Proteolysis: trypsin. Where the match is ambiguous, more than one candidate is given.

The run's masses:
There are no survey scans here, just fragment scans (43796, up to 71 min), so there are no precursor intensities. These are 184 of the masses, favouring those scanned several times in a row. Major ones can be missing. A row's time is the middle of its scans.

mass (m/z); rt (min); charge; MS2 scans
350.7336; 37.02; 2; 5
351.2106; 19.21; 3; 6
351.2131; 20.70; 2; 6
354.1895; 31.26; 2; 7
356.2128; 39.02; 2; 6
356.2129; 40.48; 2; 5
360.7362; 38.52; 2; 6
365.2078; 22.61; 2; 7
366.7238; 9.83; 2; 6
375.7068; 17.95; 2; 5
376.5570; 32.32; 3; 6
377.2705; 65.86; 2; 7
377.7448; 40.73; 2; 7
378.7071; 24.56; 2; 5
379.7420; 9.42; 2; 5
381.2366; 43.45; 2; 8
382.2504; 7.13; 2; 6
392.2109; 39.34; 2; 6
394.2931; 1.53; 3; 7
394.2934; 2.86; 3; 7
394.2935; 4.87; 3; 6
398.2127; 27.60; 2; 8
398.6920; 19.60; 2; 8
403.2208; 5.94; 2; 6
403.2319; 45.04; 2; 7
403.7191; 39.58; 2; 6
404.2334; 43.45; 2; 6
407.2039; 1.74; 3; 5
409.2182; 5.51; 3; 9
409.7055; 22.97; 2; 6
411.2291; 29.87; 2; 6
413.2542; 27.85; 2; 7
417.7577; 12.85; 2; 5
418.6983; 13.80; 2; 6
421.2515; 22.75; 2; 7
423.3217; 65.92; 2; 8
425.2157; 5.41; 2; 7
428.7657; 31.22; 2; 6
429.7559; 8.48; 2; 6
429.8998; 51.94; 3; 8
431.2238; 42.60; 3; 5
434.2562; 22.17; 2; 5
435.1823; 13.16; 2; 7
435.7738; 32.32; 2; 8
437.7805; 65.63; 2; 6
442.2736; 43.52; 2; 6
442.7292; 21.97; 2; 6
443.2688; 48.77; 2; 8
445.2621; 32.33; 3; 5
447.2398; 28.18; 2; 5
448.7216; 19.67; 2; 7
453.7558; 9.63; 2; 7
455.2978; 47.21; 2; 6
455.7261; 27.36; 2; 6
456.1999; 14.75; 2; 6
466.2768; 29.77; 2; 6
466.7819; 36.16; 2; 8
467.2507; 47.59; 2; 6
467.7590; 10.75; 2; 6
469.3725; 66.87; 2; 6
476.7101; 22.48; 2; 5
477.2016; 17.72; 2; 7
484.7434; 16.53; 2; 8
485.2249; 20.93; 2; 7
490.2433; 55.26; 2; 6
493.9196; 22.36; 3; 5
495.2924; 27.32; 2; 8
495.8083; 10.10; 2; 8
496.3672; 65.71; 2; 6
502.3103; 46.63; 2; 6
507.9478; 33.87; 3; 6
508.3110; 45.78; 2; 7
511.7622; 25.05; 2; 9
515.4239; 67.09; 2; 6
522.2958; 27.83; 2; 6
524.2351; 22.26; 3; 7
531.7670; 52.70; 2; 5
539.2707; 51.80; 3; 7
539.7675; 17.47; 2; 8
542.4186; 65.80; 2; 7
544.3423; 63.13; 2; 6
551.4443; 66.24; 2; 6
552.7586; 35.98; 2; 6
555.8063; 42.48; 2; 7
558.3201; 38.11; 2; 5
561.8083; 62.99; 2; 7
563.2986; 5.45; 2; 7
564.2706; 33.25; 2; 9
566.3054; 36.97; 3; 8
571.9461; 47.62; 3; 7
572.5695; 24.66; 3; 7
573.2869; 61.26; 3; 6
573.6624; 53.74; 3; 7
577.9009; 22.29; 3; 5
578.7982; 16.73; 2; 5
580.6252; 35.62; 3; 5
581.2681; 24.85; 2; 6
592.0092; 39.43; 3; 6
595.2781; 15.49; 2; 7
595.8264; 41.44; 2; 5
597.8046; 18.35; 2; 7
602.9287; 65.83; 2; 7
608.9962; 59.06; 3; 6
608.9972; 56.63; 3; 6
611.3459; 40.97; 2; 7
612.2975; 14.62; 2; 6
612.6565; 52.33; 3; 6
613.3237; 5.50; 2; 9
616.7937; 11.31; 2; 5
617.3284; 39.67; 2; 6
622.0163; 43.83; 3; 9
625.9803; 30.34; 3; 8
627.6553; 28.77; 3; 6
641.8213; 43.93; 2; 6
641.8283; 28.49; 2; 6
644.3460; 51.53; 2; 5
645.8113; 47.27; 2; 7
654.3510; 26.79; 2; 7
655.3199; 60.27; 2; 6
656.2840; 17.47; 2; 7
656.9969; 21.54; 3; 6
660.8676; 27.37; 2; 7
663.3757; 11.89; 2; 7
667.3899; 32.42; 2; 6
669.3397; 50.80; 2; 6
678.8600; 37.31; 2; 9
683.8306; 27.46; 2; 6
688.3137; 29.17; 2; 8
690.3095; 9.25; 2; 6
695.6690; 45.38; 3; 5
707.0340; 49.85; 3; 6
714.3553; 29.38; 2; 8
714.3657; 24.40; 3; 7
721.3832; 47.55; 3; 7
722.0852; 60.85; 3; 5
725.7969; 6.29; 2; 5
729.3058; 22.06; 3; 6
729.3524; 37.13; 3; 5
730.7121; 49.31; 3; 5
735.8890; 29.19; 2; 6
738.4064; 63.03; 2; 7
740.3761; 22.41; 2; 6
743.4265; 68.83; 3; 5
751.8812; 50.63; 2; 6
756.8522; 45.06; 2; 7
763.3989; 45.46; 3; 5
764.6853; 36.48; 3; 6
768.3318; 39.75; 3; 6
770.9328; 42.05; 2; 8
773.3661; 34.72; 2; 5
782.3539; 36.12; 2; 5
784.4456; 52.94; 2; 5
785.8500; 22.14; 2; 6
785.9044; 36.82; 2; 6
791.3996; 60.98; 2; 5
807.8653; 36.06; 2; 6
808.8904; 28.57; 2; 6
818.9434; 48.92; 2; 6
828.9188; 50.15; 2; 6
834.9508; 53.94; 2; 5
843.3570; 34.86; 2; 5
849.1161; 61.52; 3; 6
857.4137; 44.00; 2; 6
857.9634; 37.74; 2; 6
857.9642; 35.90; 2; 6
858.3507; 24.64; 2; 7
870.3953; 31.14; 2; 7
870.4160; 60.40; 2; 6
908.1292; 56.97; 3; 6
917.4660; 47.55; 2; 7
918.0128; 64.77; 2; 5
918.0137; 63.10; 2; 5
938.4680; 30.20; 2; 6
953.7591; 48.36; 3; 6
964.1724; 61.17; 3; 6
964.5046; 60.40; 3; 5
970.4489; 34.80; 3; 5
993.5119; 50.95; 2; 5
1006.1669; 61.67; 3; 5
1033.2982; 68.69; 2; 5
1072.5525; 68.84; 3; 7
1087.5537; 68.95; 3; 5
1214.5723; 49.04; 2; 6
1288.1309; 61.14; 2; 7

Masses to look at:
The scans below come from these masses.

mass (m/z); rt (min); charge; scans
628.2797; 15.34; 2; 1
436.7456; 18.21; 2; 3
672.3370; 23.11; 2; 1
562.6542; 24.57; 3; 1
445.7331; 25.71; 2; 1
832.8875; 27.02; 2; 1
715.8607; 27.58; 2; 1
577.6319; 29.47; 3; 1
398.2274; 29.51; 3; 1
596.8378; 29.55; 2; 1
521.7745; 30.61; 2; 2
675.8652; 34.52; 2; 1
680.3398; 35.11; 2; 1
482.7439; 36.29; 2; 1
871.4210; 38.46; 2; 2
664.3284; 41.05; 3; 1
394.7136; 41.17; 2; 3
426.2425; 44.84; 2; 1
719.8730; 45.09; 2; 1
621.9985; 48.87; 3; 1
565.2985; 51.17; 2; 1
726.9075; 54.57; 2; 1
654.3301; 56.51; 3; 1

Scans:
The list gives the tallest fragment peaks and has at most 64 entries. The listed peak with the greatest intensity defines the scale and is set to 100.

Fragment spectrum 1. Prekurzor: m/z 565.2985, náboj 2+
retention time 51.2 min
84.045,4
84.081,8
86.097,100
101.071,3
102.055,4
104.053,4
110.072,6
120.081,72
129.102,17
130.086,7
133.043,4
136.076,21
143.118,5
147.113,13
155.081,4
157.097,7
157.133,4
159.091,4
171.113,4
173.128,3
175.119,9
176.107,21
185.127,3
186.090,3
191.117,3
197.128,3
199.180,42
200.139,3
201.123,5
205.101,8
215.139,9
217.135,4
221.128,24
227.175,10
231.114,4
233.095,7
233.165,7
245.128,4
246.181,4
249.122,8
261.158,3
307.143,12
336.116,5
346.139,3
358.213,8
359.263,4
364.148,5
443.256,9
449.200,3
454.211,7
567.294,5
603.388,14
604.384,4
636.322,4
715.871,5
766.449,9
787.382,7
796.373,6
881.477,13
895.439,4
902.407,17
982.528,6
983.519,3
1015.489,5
Call: FTDYPFLVK, 0.99
Peaks accounted for:
84.08: K-NH3 immonium
86.10: L/I immonium
120.08: F immonium
129.10: y1-H2O+
130.09: y1-NH3+
136.08: Y immonium
147.11: y1+
217.14: int(PF-CO)
221.13: a2+
231.11: b2-H2O+
233.17: int(FL-CO)
245.13: int(PF)
246.18: y2+
249.12: b2+
261.16: int(FL)
346.14: b3-H2O+
358.21: int(PFL)
359.26: y3+
364.15: b3+
603.39: y5+
766.45: y6+
881.48: y7+
982.53: y8+

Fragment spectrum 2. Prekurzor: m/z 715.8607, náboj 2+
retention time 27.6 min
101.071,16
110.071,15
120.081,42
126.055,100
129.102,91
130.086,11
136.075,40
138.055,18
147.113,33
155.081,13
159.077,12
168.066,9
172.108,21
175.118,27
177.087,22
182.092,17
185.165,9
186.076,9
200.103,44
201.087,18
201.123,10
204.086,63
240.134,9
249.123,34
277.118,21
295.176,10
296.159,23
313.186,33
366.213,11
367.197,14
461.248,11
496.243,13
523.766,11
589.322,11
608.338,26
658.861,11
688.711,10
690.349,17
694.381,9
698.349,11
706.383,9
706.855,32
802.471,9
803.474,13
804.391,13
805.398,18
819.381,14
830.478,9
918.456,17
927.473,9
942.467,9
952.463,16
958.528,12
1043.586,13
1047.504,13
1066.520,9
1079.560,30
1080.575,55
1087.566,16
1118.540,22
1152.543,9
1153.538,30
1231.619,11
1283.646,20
Call: QAIAEVEKADQASA, 0.99
Peaks accounted for:
101.07: a1+
159.08: y2-H2O+
172.11: a2+
177.09: y2+
182.09: b2-H2O+
200.10: b2+
295.18: b3-H2O+
296.16: b3-NH3+
313.19: b3+
366.21: b4-H2O+
367.20: b4-NH3+
496.24: b5-NH3+
690.35: y7+
706.86: precursor-H2O++
819.38: y8+
918.46: y9+
1047.50: y10+
1118.54: y11+
1231.62: y12+

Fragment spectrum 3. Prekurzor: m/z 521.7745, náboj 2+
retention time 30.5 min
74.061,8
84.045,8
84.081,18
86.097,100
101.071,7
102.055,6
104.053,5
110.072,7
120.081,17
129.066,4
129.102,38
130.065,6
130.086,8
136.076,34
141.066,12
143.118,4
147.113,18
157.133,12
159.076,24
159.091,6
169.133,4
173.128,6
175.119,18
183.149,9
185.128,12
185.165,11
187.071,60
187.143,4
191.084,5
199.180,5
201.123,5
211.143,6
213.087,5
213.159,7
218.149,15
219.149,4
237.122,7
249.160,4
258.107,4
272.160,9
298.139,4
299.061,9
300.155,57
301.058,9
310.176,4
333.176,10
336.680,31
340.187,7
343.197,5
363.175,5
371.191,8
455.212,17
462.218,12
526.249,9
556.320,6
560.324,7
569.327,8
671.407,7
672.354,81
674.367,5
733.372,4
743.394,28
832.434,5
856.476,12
Call: GELAPIEDAK, 0.99
Peaks accounted for:
84.05: E-H2O immonium
84.08: K-NH3 immonium
86.10: L/I immonium
102.06: E immonium
129.10: y1-H2O+
130.09: y1-NH3+
147.11: y1+
157.13: int(LA-CO)
159.08: a2+
183.15: int(PI-CO)
185.13: int(LA)
187.07: b2+
201.12: y2-NH3+
211.14: int(PI)
218.15: y2+
272.16: a3+
300.16: b3+
333.18: y3+
336.68: y6++
340.19: int(PIE)
343.20: a4+
371.19: b4+
455.21: int(PIED)
462.22: y4+
526.25: int(PIEDA)
672.35: y6+
743.39: y7+
856.48: y8+

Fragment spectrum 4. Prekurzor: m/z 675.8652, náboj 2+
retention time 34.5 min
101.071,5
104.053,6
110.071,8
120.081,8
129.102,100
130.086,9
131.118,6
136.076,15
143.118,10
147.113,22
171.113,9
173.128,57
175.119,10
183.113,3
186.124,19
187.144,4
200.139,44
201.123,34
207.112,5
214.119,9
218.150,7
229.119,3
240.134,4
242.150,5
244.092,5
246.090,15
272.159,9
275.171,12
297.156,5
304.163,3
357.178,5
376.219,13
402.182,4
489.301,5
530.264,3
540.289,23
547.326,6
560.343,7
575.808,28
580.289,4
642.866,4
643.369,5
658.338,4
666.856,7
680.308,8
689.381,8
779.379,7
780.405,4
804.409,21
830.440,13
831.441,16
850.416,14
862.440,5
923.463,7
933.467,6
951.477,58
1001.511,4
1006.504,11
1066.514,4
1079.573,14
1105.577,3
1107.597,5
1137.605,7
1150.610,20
Call: SIAKFDEALTGAK, 0.99
Peaks accounted for:
120.08: F immonium
129.10: y1-H2O+
130.09: y1-NH3+
147.11: y1+
173.13: a2+
183.11: b2-H2O+
200.14: y2-H2O+
201.12: b2+
218.15: y2+
272.16: b3+
275.17: y3+
376.22: y4+
489.30: y5+
540.29: y10++
547.33: b5+
560.34: y6+
575.81: y11++
666.86: precursor-H2O++
689.38: y7+
804.41: y8+
933.47: y9-H2O+
951.48: y9+
1079.57: y10+
1150.61: y11+

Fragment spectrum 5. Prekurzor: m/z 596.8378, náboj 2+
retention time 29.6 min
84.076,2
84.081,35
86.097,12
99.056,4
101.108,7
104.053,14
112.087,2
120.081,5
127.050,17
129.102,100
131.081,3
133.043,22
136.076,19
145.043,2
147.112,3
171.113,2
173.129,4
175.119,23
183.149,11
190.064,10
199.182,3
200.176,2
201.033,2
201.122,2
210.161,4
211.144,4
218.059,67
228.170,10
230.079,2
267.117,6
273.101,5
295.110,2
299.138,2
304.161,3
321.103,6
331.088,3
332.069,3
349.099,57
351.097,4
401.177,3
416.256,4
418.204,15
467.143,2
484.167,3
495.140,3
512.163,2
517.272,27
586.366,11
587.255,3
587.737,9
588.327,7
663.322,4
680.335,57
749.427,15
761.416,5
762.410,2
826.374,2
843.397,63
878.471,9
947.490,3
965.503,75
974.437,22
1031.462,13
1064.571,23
Call: KVSEYGLQLR, 0.99
Peaks accounted for:
84.08: K-NH3 immonium
86.10: L/I immonium
101.11: a1+
112.09: R-NH3 immonium
136.08: Y immonium
175.12: y1+
200.18: a2+
210.16: b2-H2O+
211.14: b2-NH3+
228.17: b2+
304.16: b5++
586.37: y5+
588.33: precursor-NH3++
749.43: y6+
878.47: y7+
947.49: y8-H2O+
965.50: y8+
1064.57: y9+

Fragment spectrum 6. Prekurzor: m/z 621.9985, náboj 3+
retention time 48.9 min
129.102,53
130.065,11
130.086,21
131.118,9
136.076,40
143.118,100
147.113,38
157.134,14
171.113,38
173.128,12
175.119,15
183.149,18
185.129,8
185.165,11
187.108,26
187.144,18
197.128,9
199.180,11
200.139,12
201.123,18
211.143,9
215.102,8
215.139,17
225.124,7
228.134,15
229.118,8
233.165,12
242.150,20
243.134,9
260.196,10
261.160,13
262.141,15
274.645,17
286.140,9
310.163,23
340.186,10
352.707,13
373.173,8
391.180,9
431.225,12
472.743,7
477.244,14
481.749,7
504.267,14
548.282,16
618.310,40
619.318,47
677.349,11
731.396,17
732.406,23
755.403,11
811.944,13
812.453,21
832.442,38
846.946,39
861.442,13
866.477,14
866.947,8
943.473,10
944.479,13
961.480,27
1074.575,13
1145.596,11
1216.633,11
Call: GLPIEHAAIETINLEDK as its M+1 isotope, 0.99
Peaks accounted for:
129.10: y1-H2O+
130.09: y1-NH3+
143.12: a2+
147.11: y1+
171.11: b2+
262.14: y2+
340.19: int(PIE)
373.17: y3-H2O+
391.18: y3+
477.24: int(PIEH)
504.27: y4+
548.28: int(PIEHA)
618.31: y5+
619.32: int(PIEHAA)
677.35: y12++
731.40: y6+
732.41: y6+ iso1
832.44: y7+
846.95: y15++
943.47: y8-H2O+
944.48: y8-H2O+ iso1
961.48: y8+
1074.58: y9+
1145.60: y10+
1216.63: y11+

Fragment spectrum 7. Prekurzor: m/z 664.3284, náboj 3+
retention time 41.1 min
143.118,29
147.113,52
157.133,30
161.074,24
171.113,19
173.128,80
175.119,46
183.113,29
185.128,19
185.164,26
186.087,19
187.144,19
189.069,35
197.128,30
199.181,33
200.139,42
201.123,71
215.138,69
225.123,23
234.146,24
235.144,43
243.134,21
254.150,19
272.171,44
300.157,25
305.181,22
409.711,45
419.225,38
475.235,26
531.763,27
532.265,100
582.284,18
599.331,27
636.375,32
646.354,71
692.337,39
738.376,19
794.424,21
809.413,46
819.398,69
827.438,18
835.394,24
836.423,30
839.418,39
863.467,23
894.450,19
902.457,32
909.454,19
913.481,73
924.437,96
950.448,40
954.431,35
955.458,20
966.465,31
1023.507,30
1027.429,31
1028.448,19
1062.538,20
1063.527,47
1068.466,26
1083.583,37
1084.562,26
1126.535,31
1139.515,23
Call: QVAIHSAEMVDYLNNTGK as its M+1 isotope, 0.90
Peaks accounted for:
147.11: y1+
200.14: a2+
305.18: y3+
409.71: b8-H2O++
419.23: y4+
475.24: b9-H2O++
646.35: y6+
809.41: y7+
819.40: b8-NH3+
836.42: b8+
924.44: y8+
1023.51: y9+

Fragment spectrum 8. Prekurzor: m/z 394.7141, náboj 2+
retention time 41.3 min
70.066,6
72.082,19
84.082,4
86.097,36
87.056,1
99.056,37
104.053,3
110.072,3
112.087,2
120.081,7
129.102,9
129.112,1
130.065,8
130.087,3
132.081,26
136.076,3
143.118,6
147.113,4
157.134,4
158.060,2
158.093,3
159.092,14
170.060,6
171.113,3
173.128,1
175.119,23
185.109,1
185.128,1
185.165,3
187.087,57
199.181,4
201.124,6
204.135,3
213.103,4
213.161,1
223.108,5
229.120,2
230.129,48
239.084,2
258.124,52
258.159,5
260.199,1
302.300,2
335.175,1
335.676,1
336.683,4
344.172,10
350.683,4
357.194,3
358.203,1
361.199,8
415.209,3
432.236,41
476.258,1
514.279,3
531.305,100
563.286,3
Call: none found

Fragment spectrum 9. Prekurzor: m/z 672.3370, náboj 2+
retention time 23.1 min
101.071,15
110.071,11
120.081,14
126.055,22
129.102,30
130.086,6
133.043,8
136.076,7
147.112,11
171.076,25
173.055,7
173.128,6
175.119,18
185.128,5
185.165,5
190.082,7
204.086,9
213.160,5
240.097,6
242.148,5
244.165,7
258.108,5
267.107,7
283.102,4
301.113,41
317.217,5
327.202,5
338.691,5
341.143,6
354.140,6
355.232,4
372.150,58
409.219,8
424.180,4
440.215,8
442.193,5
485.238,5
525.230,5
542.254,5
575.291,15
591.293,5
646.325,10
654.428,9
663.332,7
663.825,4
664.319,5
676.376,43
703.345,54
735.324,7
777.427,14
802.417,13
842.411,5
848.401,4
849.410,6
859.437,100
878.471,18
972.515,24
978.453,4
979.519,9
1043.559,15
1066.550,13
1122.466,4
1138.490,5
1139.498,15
Call: DGQAIGVGAGQQSR, 0.99
Peaks accounted for:
101.07: Q immonium
173.06: b2+
175.12: y1+
185.13: int(AI)
242.15: int(AIG)
283.10: b3-H2O+
301.11: b3+
327.20: int(IGVG)
354.14: b4-H2O+
372.15: b4+
485.24: b5+
525.23: b6-NH3+
542.25: b6+
575.29: y5+
646.33: y6+
663.33: precursor-H2O++
663.83: precursor-NH3++
703.35: y7+
802.42: y8+
842.41: y9-NH3+
859.44: y9+
972.52: y10+
1043.56: y11+

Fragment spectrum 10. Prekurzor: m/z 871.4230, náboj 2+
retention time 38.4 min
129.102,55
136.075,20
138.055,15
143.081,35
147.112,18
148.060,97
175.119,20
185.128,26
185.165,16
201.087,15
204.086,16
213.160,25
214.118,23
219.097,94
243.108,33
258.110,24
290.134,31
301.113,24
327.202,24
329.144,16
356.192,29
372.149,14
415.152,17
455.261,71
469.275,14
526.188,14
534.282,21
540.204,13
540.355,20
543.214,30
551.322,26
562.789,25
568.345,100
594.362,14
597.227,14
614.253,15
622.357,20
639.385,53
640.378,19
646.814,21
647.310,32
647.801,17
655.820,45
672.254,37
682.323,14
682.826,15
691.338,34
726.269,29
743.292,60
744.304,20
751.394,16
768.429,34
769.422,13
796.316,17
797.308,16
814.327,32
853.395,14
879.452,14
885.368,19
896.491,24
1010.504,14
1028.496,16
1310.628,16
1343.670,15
Call: VLNQIAEQNGGADAAAAE, 0.99
Peaks accounted for:
148.06: y1+
185.17: a2+
201.09: y2-H2O+
213.16: b2+
214.12: int(AAA)
219.10: y2+
258.11: int(ADA)
290.13: y3+
301.11: int(GGAD)
327.20: b3+
329.14: int(AEQ)
356.19: int(LNQ)
372.15: int(EQN)
455.26: b4+
469.28: int(LNQI)
551.32: b5-NH3+
568.35: b5+
622.36: b6-NH3+
639.39: b6+
751.39: b7-NH3+
768.43: b7+
879.45: b8-NH3+
896.49: b8+
1310.63: b13+

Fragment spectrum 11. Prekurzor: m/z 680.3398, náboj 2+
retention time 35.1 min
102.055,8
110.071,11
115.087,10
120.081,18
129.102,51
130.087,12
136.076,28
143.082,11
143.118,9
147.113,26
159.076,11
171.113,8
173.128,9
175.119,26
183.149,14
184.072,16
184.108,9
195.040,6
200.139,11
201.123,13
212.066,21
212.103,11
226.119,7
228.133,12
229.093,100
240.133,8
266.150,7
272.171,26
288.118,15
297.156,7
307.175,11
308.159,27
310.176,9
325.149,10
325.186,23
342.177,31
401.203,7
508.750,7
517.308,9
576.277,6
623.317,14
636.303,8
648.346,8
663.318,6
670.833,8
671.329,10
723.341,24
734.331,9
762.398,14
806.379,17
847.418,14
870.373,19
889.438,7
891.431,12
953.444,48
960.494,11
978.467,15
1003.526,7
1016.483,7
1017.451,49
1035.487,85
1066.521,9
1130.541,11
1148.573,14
Call: NPIGSENMTGLAR, 0.99
Peaks accounted for:
102.06: E immonium
175.12: y1+
184.11: a2+
212.10: b2+
307.18: b3-H2O+
308.16: b3-NH3+
325.19: b3+
517.31: y5+
623.32: y12++
648.35: y6+
671.33: precursor-H2O++
762.40: y7+
891.43: y8+
978.47: y9+
1035.49: y10+
1148.57: y11+
Likely interfering peptide: NNIFM[Oxidation]SNSYPR, charge 2, m/z 679.81; its peaks: b2+ 229.09, y2+ 272.17, b3+ 342.18, y6+ 723.34, y7+ 870.37, y8+ 1017.45

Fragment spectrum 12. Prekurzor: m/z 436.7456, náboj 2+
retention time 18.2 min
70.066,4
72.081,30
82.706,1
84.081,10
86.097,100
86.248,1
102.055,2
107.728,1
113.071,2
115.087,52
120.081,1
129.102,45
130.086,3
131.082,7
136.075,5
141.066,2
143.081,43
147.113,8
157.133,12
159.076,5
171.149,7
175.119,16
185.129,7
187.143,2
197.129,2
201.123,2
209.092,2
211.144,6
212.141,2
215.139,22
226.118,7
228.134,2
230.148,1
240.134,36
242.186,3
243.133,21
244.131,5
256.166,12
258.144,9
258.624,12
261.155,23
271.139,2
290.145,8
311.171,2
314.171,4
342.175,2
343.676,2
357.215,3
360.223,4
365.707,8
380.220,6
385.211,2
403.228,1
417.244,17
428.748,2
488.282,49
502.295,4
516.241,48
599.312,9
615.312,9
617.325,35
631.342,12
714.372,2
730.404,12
Call: AALEAGVNK, 0.99
Peaks accounted for:
72.08: V immonium
84.08: K-NH3 immonium
86.10: L/I immonium
102.06: E immonium
115.09: a2+
129.10: y1-H2O+
130.09: y1-NH3+
143.08: b2+
147.11: y1+
157.13: int(AL-CO)
185.13: int(AL)
215.14: int(LE-CO)
228.13: int(AGV)
243.13: int(LE)
244.13: y2-NH3+
256.17: b3+
261.16: y2+
271.14: int(GVN)
314.17: int(ALE)
342.18: int(AGVN)
360.22: y3+
365.71: y7++
385.21: b4+
417.24: y4+
488.28: y5+
599.31: y6-H2O+
617.33: y6+
730.40: y7+
Likely interfering peptide: GTVVPEDR, charge 2, m/z 436.73; its peaks: b2+ 159.08, y1+ 175.12, b3+ 258.14, y2+ 290.15, b4+ 357.22, y4+ 516.24, y5+ 615.31, y6+ 714.37

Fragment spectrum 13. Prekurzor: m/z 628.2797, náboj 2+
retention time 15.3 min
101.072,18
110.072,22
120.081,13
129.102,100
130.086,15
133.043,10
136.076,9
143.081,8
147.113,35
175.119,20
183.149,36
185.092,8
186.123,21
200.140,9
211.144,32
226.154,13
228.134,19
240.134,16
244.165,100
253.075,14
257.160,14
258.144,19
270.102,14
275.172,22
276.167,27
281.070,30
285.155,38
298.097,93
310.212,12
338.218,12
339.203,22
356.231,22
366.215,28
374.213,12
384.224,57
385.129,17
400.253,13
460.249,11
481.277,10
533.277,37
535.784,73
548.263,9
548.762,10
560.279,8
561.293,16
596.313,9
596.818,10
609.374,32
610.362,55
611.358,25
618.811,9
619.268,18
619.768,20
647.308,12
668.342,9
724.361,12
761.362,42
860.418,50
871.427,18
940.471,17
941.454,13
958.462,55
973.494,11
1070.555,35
Call: C[Carbamidomethyl]HSFYTGQQK, 0.99
Peaks accounted for:
101.07: Q immonium
110.07: H immonium
120.08: F immonium
129.10: y1-H2O+
130.09: y1-NH3+
133.04: a1+
136.08: Y immonium
147.11: y1+
257.16: y2-H2O+
258.14: y2-NH3+
270.10: a2+
275.17: y2+
298.10: b2+
385.13: b3+
460.25: y4+
548.26: y9++
548.76: y9++ iso1
561.29: y5+
619.27: precursor-H2O++
619.77: precursor-NH3++
724.36: y6+
871.43: y7+
958.46: y8+
Likely interfering peptide: GKPIVNSADAAGR, charge 2, m/z 628.34; its peaks: y1+ 175.12, b2+ 186.12, y4+ 374.21, y6+ 560.28, b6+ 609.37, y7+ 647.31, y9+ 860.42, y11+ 1070.56

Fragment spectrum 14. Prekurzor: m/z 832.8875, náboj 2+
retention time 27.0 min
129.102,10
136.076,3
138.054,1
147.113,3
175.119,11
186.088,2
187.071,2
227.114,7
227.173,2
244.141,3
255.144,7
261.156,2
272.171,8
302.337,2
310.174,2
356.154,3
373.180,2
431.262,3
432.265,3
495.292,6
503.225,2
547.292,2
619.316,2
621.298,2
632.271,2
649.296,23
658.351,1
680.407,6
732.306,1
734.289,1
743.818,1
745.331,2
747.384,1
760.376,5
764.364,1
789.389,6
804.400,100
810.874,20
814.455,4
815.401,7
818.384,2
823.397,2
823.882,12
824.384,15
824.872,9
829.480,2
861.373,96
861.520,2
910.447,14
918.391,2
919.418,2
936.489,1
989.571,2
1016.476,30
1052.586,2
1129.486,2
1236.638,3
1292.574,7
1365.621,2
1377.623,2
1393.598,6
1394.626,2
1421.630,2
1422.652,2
Call: SREFEPDGPNYTPR, 0.99
Peaks accounted for:
136.08: Y immonium
175.12: y1+
227.11: b2-NH3+
244.14: b2+
255.14: y2-NH3+
272.17: y2+
356.15: b3-NH3+
373.18: b3+
503.23: b4-NH3+
621.30: a5+
632.27: b5-NH3+
649.30: b5+
747.38: y6+
804.40: y7+
823.88: precursor-H2O++
824.38: precursor-NH3++
861.37: b7+
918.39: b8+
919.42: y8+
1016.48: y9+
1129.49: b10+
1292.57: b11+
1393.60: b12+
1421.63: y12+

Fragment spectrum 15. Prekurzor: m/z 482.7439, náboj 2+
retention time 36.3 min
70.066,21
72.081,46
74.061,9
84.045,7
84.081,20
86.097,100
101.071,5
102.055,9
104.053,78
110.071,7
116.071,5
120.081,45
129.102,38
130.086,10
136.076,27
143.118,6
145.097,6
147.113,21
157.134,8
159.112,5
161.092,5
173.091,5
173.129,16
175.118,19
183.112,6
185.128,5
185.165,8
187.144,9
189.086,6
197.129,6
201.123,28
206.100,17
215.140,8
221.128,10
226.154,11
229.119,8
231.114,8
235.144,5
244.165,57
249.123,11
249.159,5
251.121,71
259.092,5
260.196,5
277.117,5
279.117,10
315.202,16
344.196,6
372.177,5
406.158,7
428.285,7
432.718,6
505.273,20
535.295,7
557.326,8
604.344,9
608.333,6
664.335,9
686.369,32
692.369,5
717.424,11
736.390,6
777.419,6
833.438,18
Call: MFEEIAPK, 0.99
Peaks accounted for:
70.07: P immonium
84.05: E-H2O immonium
84.08: K-NH3 immonium
86.10: L/I immonium
102.06: E immonium
104.05: M immonium
120.08: F immonium
129.10: y1-H2O+
130.09: y1-NH3+
147.11: y1+
157.13: int(IA-CO)
185.13: int(IA)
226.15: y2-H2O+
244.17: y2+
249.12: int(FE-CO)
251.12: a2+
259.09: int(EE)
277.12: int(FE)
279.12: b2+
315.20: y3+
372.18: int(EEI)
406.16: int(FEE)
428.29: y4+
557.33: y5+
686.37: y6+
833.44: y7+

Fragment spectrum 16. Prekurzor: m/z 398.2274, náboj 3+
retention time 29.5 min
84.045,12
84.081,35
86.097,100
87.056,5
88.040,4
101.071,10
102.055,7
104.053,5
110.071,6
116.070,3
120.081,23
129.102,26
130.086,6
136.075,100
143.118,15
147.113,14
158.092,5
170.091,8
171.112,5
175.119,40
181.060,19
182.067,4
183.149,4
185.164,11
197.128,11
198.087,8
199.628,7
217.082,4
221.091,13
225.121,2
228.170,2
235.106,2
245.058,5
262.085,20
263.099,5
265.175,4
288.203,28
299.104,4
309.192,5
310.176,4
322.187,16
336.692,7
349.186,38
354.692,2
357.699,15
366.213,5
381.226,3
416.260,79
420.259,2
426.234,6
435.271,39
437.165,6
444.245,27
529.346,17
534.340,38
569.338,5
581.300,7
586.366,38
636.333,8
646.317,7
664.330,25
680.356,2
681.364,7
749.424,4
Same neutral mass as scan 5, in a different charge state and at about the same time. The peaks in common include scan 5's b2+, y1+, y5+ and y6+.
Call: KVSEYGLQLR, 0.99
Peaks accounted for:
84.05: E-H2O immonium
84.08: K-NH3 immonium
86.10: L/I immonium
101.07: Q immonium
102.06: E immonium
136.08: Y immonium
143.12: int(GL-CO)
158.09: y1-NH3+
171.11: int(GL)
175.12: y1+
217.08: int(SE)
221.09: int(YG)
228.17: b2+
265.18: y4++
288.20: y2+
416.26: y3+
426.23: b4-H2O+
437.17: int(SEYG)
444.25: b4+
529.35: y4+
569.34: y5-NH3+
586.37: y5+
636.33: a6+
646.32: b6-H2O+
664.33: b6+
749.42: y6+

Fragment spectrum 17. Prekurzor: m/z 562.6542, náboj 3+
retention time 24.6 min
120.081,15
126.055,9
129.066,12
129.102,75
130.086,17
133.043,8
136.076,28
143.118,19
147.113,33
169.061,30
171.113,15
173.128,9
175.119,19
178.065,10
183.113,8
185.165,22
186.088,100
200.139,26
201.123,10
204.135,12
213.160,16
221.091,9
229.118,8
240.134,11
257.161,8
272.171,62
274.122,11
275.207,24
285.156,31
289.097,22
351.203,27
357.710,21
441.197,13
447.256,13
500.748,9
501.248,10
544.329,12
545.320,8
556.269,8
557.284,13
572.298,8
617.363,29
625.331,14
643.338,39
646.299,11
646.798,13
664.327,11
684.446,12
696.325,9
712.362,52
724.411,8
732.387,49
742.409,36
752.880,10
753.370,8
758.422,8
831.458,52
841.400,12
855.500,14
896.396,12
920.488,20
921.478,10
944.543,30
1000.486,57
Call: VAKENTVIVDGLGDKK, 0.99
Peaks accounted for:
129.10: y1-H2O+
130.09: y1-NH3+
143.12: a2+
147.11: y1+
171.11: b2+
275.21: y2+
447.26: y4+
617.36: y6+
625.33: b6-H2O+
643.34: b6+
732.39: y7+
742.41: b7+
758.42: y14++
831.46: y8+
855.50: b8+
944.54: y9+

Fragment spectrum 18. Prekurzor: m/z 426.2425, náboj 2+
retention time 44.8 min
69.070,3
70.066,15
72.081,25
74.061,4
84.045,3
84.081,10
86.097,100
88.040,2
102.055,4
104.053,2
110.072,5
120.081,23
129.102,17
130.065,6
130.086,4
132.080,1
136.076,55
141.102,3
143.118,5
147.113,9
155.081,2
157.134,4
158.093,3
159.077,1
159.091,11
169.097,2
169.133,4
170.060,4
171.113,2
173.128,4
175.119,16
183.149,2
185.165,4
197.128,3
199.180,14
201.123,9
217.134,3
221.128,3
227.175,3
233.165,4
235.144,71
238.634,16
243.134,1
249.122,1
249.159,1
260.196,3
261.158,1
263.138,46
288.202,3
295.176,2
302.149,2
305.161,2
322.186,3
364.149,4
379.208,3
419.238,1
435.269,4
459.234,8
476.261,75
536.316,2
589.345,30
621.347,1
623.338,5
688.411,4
Call: YVIPGFR, 0.99
Peaks accounted for:
70.07: P immonium
72.08: V immonium
86.10: L/I immonium
120.08: F immonium
136.08: Y immonium
155.08: int(PG)
158.09: y1-NH3+
175.12: y1+
235.14: a2+
238.63: y4++
263.14: b2+
295.18: y5++
302.15: int(PGF)
305.16: y2-NH3+
322.19: y2+
379.21: y3+
459.23: y4-NH3+
476.26: y4+
589.35: y5+
688.41: y6+

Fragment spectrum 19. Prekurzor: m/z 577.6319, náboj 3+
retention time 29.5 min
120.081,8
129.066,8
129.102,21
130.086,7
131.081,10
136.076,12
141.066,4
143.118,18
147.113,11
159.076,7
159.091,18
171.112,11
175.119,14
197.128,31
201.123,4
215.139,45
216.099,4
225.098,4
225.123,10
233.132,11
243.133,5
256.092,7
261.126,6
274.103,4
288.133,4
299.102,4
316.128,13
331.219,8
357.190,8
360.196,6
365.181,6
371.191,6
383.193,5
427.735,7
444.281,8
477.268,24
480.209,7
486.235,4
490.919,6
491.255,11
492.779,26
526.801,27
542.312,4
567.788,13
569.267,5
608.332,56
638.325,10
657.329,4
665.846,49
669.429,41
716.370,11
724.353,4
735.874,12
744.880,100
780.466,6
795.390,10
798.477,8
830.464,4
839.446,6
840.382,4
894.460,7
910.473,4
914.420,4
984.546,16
Call: EIGTDYVVIGHSERR, 0.99
Peaks accounted for:
131.08: int(GT-CO)
136.08: Y immonium
141.07: int(GT-H2O)
143.12: int(IG-CO)
159.08: int(GT)
171.11: int(IG)
175.12: y1+
215.14: a2+
225.10: int(HS)
225.12: b2-H2O+
243.13: b2+
256.09: int(GTD-H2O)
274.10: int(GTD)
331.22: y2+
371.19: y6++
383.19: b4-H2O+
427.74: y7++
477.27: y8++
526.80: y9++
608.33: y10++
657.33: y11-NH3++
665.85: y11++
716.37: y12++
724.35: y6-NH3+
735.87: y13-H2O++
744.88: y13++

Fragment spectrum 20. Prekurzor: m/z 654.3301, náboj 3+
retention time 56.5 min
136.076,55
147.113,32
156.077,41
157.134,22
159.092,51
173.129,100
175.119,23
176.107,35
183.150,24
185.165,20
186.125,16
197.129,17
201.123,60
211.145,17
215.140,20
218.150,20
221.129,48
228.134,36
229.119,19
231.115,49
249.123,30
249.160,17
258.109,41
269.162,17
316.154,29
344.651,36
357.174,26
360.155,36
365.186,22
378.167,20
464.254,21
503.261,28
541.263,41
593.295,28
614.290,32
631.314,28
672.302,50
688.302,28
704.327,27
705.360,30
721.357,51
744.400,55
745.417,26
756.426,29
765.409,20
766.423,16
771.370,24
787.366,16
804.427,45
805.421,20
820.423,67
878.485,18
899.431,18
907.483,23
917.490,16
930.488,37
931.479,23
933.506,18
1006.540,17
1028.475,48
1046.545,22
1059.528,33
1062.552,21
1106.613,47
Call: PISENMVQEIVQEVM[Oxidation]AK, 0.99
Peaks accounted for:
147.11: y1+
183.15: a2+
201.12: y2-NH3+
211.15: b2+
218.15: y2+
365.19: y3+
464.25: y4+
541.26: b5+
593.30: y5+
672.30: b6+
704.33: y6-NH3+
721.36: y6+
756.43: y7-CH4SO+
771.37: b7+
820.42: y7+
899.43: b8+
933.51: y8+
1028.48: b9+
1062.55: y9+
Likely interfering peptide: FTEWIQSFLH, charge 2, m/z 654.33; its peaks: y1+ 156.08, b2+ 249.12, y2+ 269.16, b3+ 378.17, y4+ 503.26, y6+ 744.40, y7+ 930.49, y8+ 1059.53

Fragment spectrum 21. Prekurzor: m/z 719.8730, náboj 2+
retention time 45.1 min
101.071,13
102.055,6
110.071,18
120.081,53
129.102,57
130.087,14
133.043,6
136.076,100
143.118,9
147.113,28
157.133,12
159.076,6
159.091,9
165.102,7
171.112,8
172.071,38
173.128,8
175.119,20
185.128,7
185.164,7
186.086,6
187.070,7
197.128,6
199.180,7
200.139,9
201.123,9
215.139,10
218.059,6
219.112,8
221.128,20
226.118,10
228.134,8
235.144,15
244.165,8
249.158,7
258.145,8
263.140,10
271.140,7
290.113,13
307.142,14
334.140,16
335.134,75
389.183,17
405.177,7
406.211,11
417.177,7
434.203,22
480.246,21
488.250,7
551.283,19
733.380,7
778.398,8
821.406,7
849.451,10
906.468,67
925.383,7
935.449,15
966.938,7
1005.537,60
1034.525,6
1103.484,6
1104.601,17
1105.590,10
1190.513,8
Call: GNYVVGANIAGFEK, 0.99
Peaks accounted for:
102.06: E immonium
120.08: F immonium
129.10: y1-H2O+
130.09: y1-NH3+
136.08: Y immonium
147.11: y1+
157.13: int(IA-CO)
172.07: b2+
185.13: int(IA)
186.09: int(AN)
200.14: int(NI-CO)
228.13: int(NI)
235.14: int(YV-CO)
258.15: y2-H2O+
263.14: int(YV)
307.14: a3+
334.14: int(GFE)
335.13: b3+
405.18: int(AGFE)
406.21: a4+
417.18: b4-NH3+
434.20: b4+
480.25: y4+
551.28: y5+
849.45: y8+
906.47: y9+
1005.54: y10+
1104.60: y11+

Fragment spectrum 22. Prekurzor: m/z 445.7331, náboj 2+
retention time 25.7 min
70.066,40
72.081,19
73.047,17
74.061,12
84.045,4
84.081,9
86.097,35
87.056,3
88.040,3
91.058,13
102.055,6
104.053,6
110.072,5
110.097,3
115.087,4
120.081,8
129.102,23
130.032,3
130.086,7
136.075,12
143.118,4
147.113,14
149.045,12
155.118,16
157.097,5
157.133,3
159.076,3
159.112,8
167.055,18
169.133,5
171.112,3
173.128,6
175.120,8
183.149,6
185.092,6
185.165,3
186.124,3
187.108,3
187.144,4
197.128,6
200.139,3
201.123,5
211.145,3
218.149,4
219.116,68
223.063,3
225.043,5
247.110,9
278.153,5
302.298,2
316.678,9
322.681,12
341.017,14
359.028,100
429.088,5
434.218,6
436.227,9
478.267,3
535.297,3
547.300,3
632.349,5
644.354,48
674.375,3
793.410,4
Call: PSVETVMK, 0.70
Peaks accounted for:
70.07: P immonium
72.08: V immonium
74.06: T immonium
84.05: E-H2O immonium
84.08: K-NH3 immonium
102.06: E immonium
104.05: M immonium
129.10: y1-H2O+
130.09: y1-NH3+
147.11: y1+
157.10: a2+
185.09: b2+
278.15: y2+
478.27: y4+
793.41: y7+

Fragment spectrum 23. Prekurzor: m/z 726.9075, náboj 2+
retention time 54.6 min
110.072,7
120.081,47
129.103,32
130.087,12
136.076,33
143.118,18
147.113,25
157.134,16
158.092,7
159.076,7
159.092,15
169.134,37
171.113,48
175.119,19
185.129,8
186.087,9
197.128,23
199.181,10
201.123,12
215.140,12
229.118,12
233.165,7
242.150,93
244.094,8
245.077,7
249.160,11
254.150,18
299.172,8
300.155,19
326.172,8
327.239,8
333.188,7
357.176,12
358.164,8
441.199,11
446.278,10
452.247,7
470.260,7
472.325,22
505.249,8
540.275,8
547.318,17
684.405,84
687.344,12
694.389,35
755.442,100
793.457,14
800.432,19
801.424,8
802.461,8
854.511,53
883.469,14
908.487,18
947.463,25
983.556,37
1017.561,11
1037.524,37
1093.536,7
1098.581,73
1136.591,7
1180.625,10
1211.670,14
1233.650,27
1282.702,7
Call: GLALDEVAPDALLR, 0.99
Peaks accounted for:
143.12: a2+
157.13: int(LA-CO)
158.09: y1-NH3+
171.11: b2+
175.12: y1+
185.13: int(LA)
201.12: int(LD-CO)
229.12: int(LD)
242.15: b3+
245.08: int(DE)
300.16: int(ALD)
358.16: int(LDE)
452.25: b5-H2O+
470.26: b5+
472.33: y4+
684.41: y6+
755.44: y7+
854.51: y8+
983.56: y9+
1098.58: y10+
1211.67: y11+
1282.70: y12+

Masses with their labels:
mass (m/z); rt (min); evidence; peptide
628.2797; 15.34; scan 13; C[Carbamidomethyl]HSFYTGQQK
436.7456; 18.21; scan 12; AALEAGVNK
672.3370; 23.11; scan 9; DGQAIGVGAGQQSR
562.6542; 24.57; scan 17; VAKENTVIVDGLGDKK
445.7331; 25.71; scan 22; PSVETVMK (uncertain)
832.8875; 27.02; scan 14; SREFEPDGPNYTPR
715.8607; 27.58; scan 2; QAIAEVEKADQASA
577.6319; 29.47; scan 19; EIGTDYVVIGHSERR
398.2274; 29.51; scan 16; KVSEYGLQLR
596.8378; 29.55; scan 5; KVSEYGLQLR
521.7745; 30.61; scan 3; GELAPIEDAK
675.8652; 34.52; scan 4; SIAKFDEALTGAK
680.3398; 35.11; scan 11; NPIGSENMTGLAR
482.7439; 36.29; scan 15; MFEEIAPK
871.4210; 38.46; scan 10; VLNQIAEQNGGADAAAAE
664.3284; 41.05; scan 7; QVAIHSAEMVDYLNNTGK as its M+1 isotope
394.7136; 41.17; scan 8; no label
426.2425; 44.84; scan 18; YVIPGFR
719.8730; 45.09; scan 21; GNYVVGANIAGFEK
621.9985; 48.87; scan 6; GLPIEHAAIETINLEDK as its M+1 isotope
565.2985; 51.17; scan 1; FTDYPFLVK
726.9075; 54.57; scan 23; GLALDEVAPDALLR
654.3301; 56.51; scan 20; PISENMVQEIVQEVM[Oxidation]AK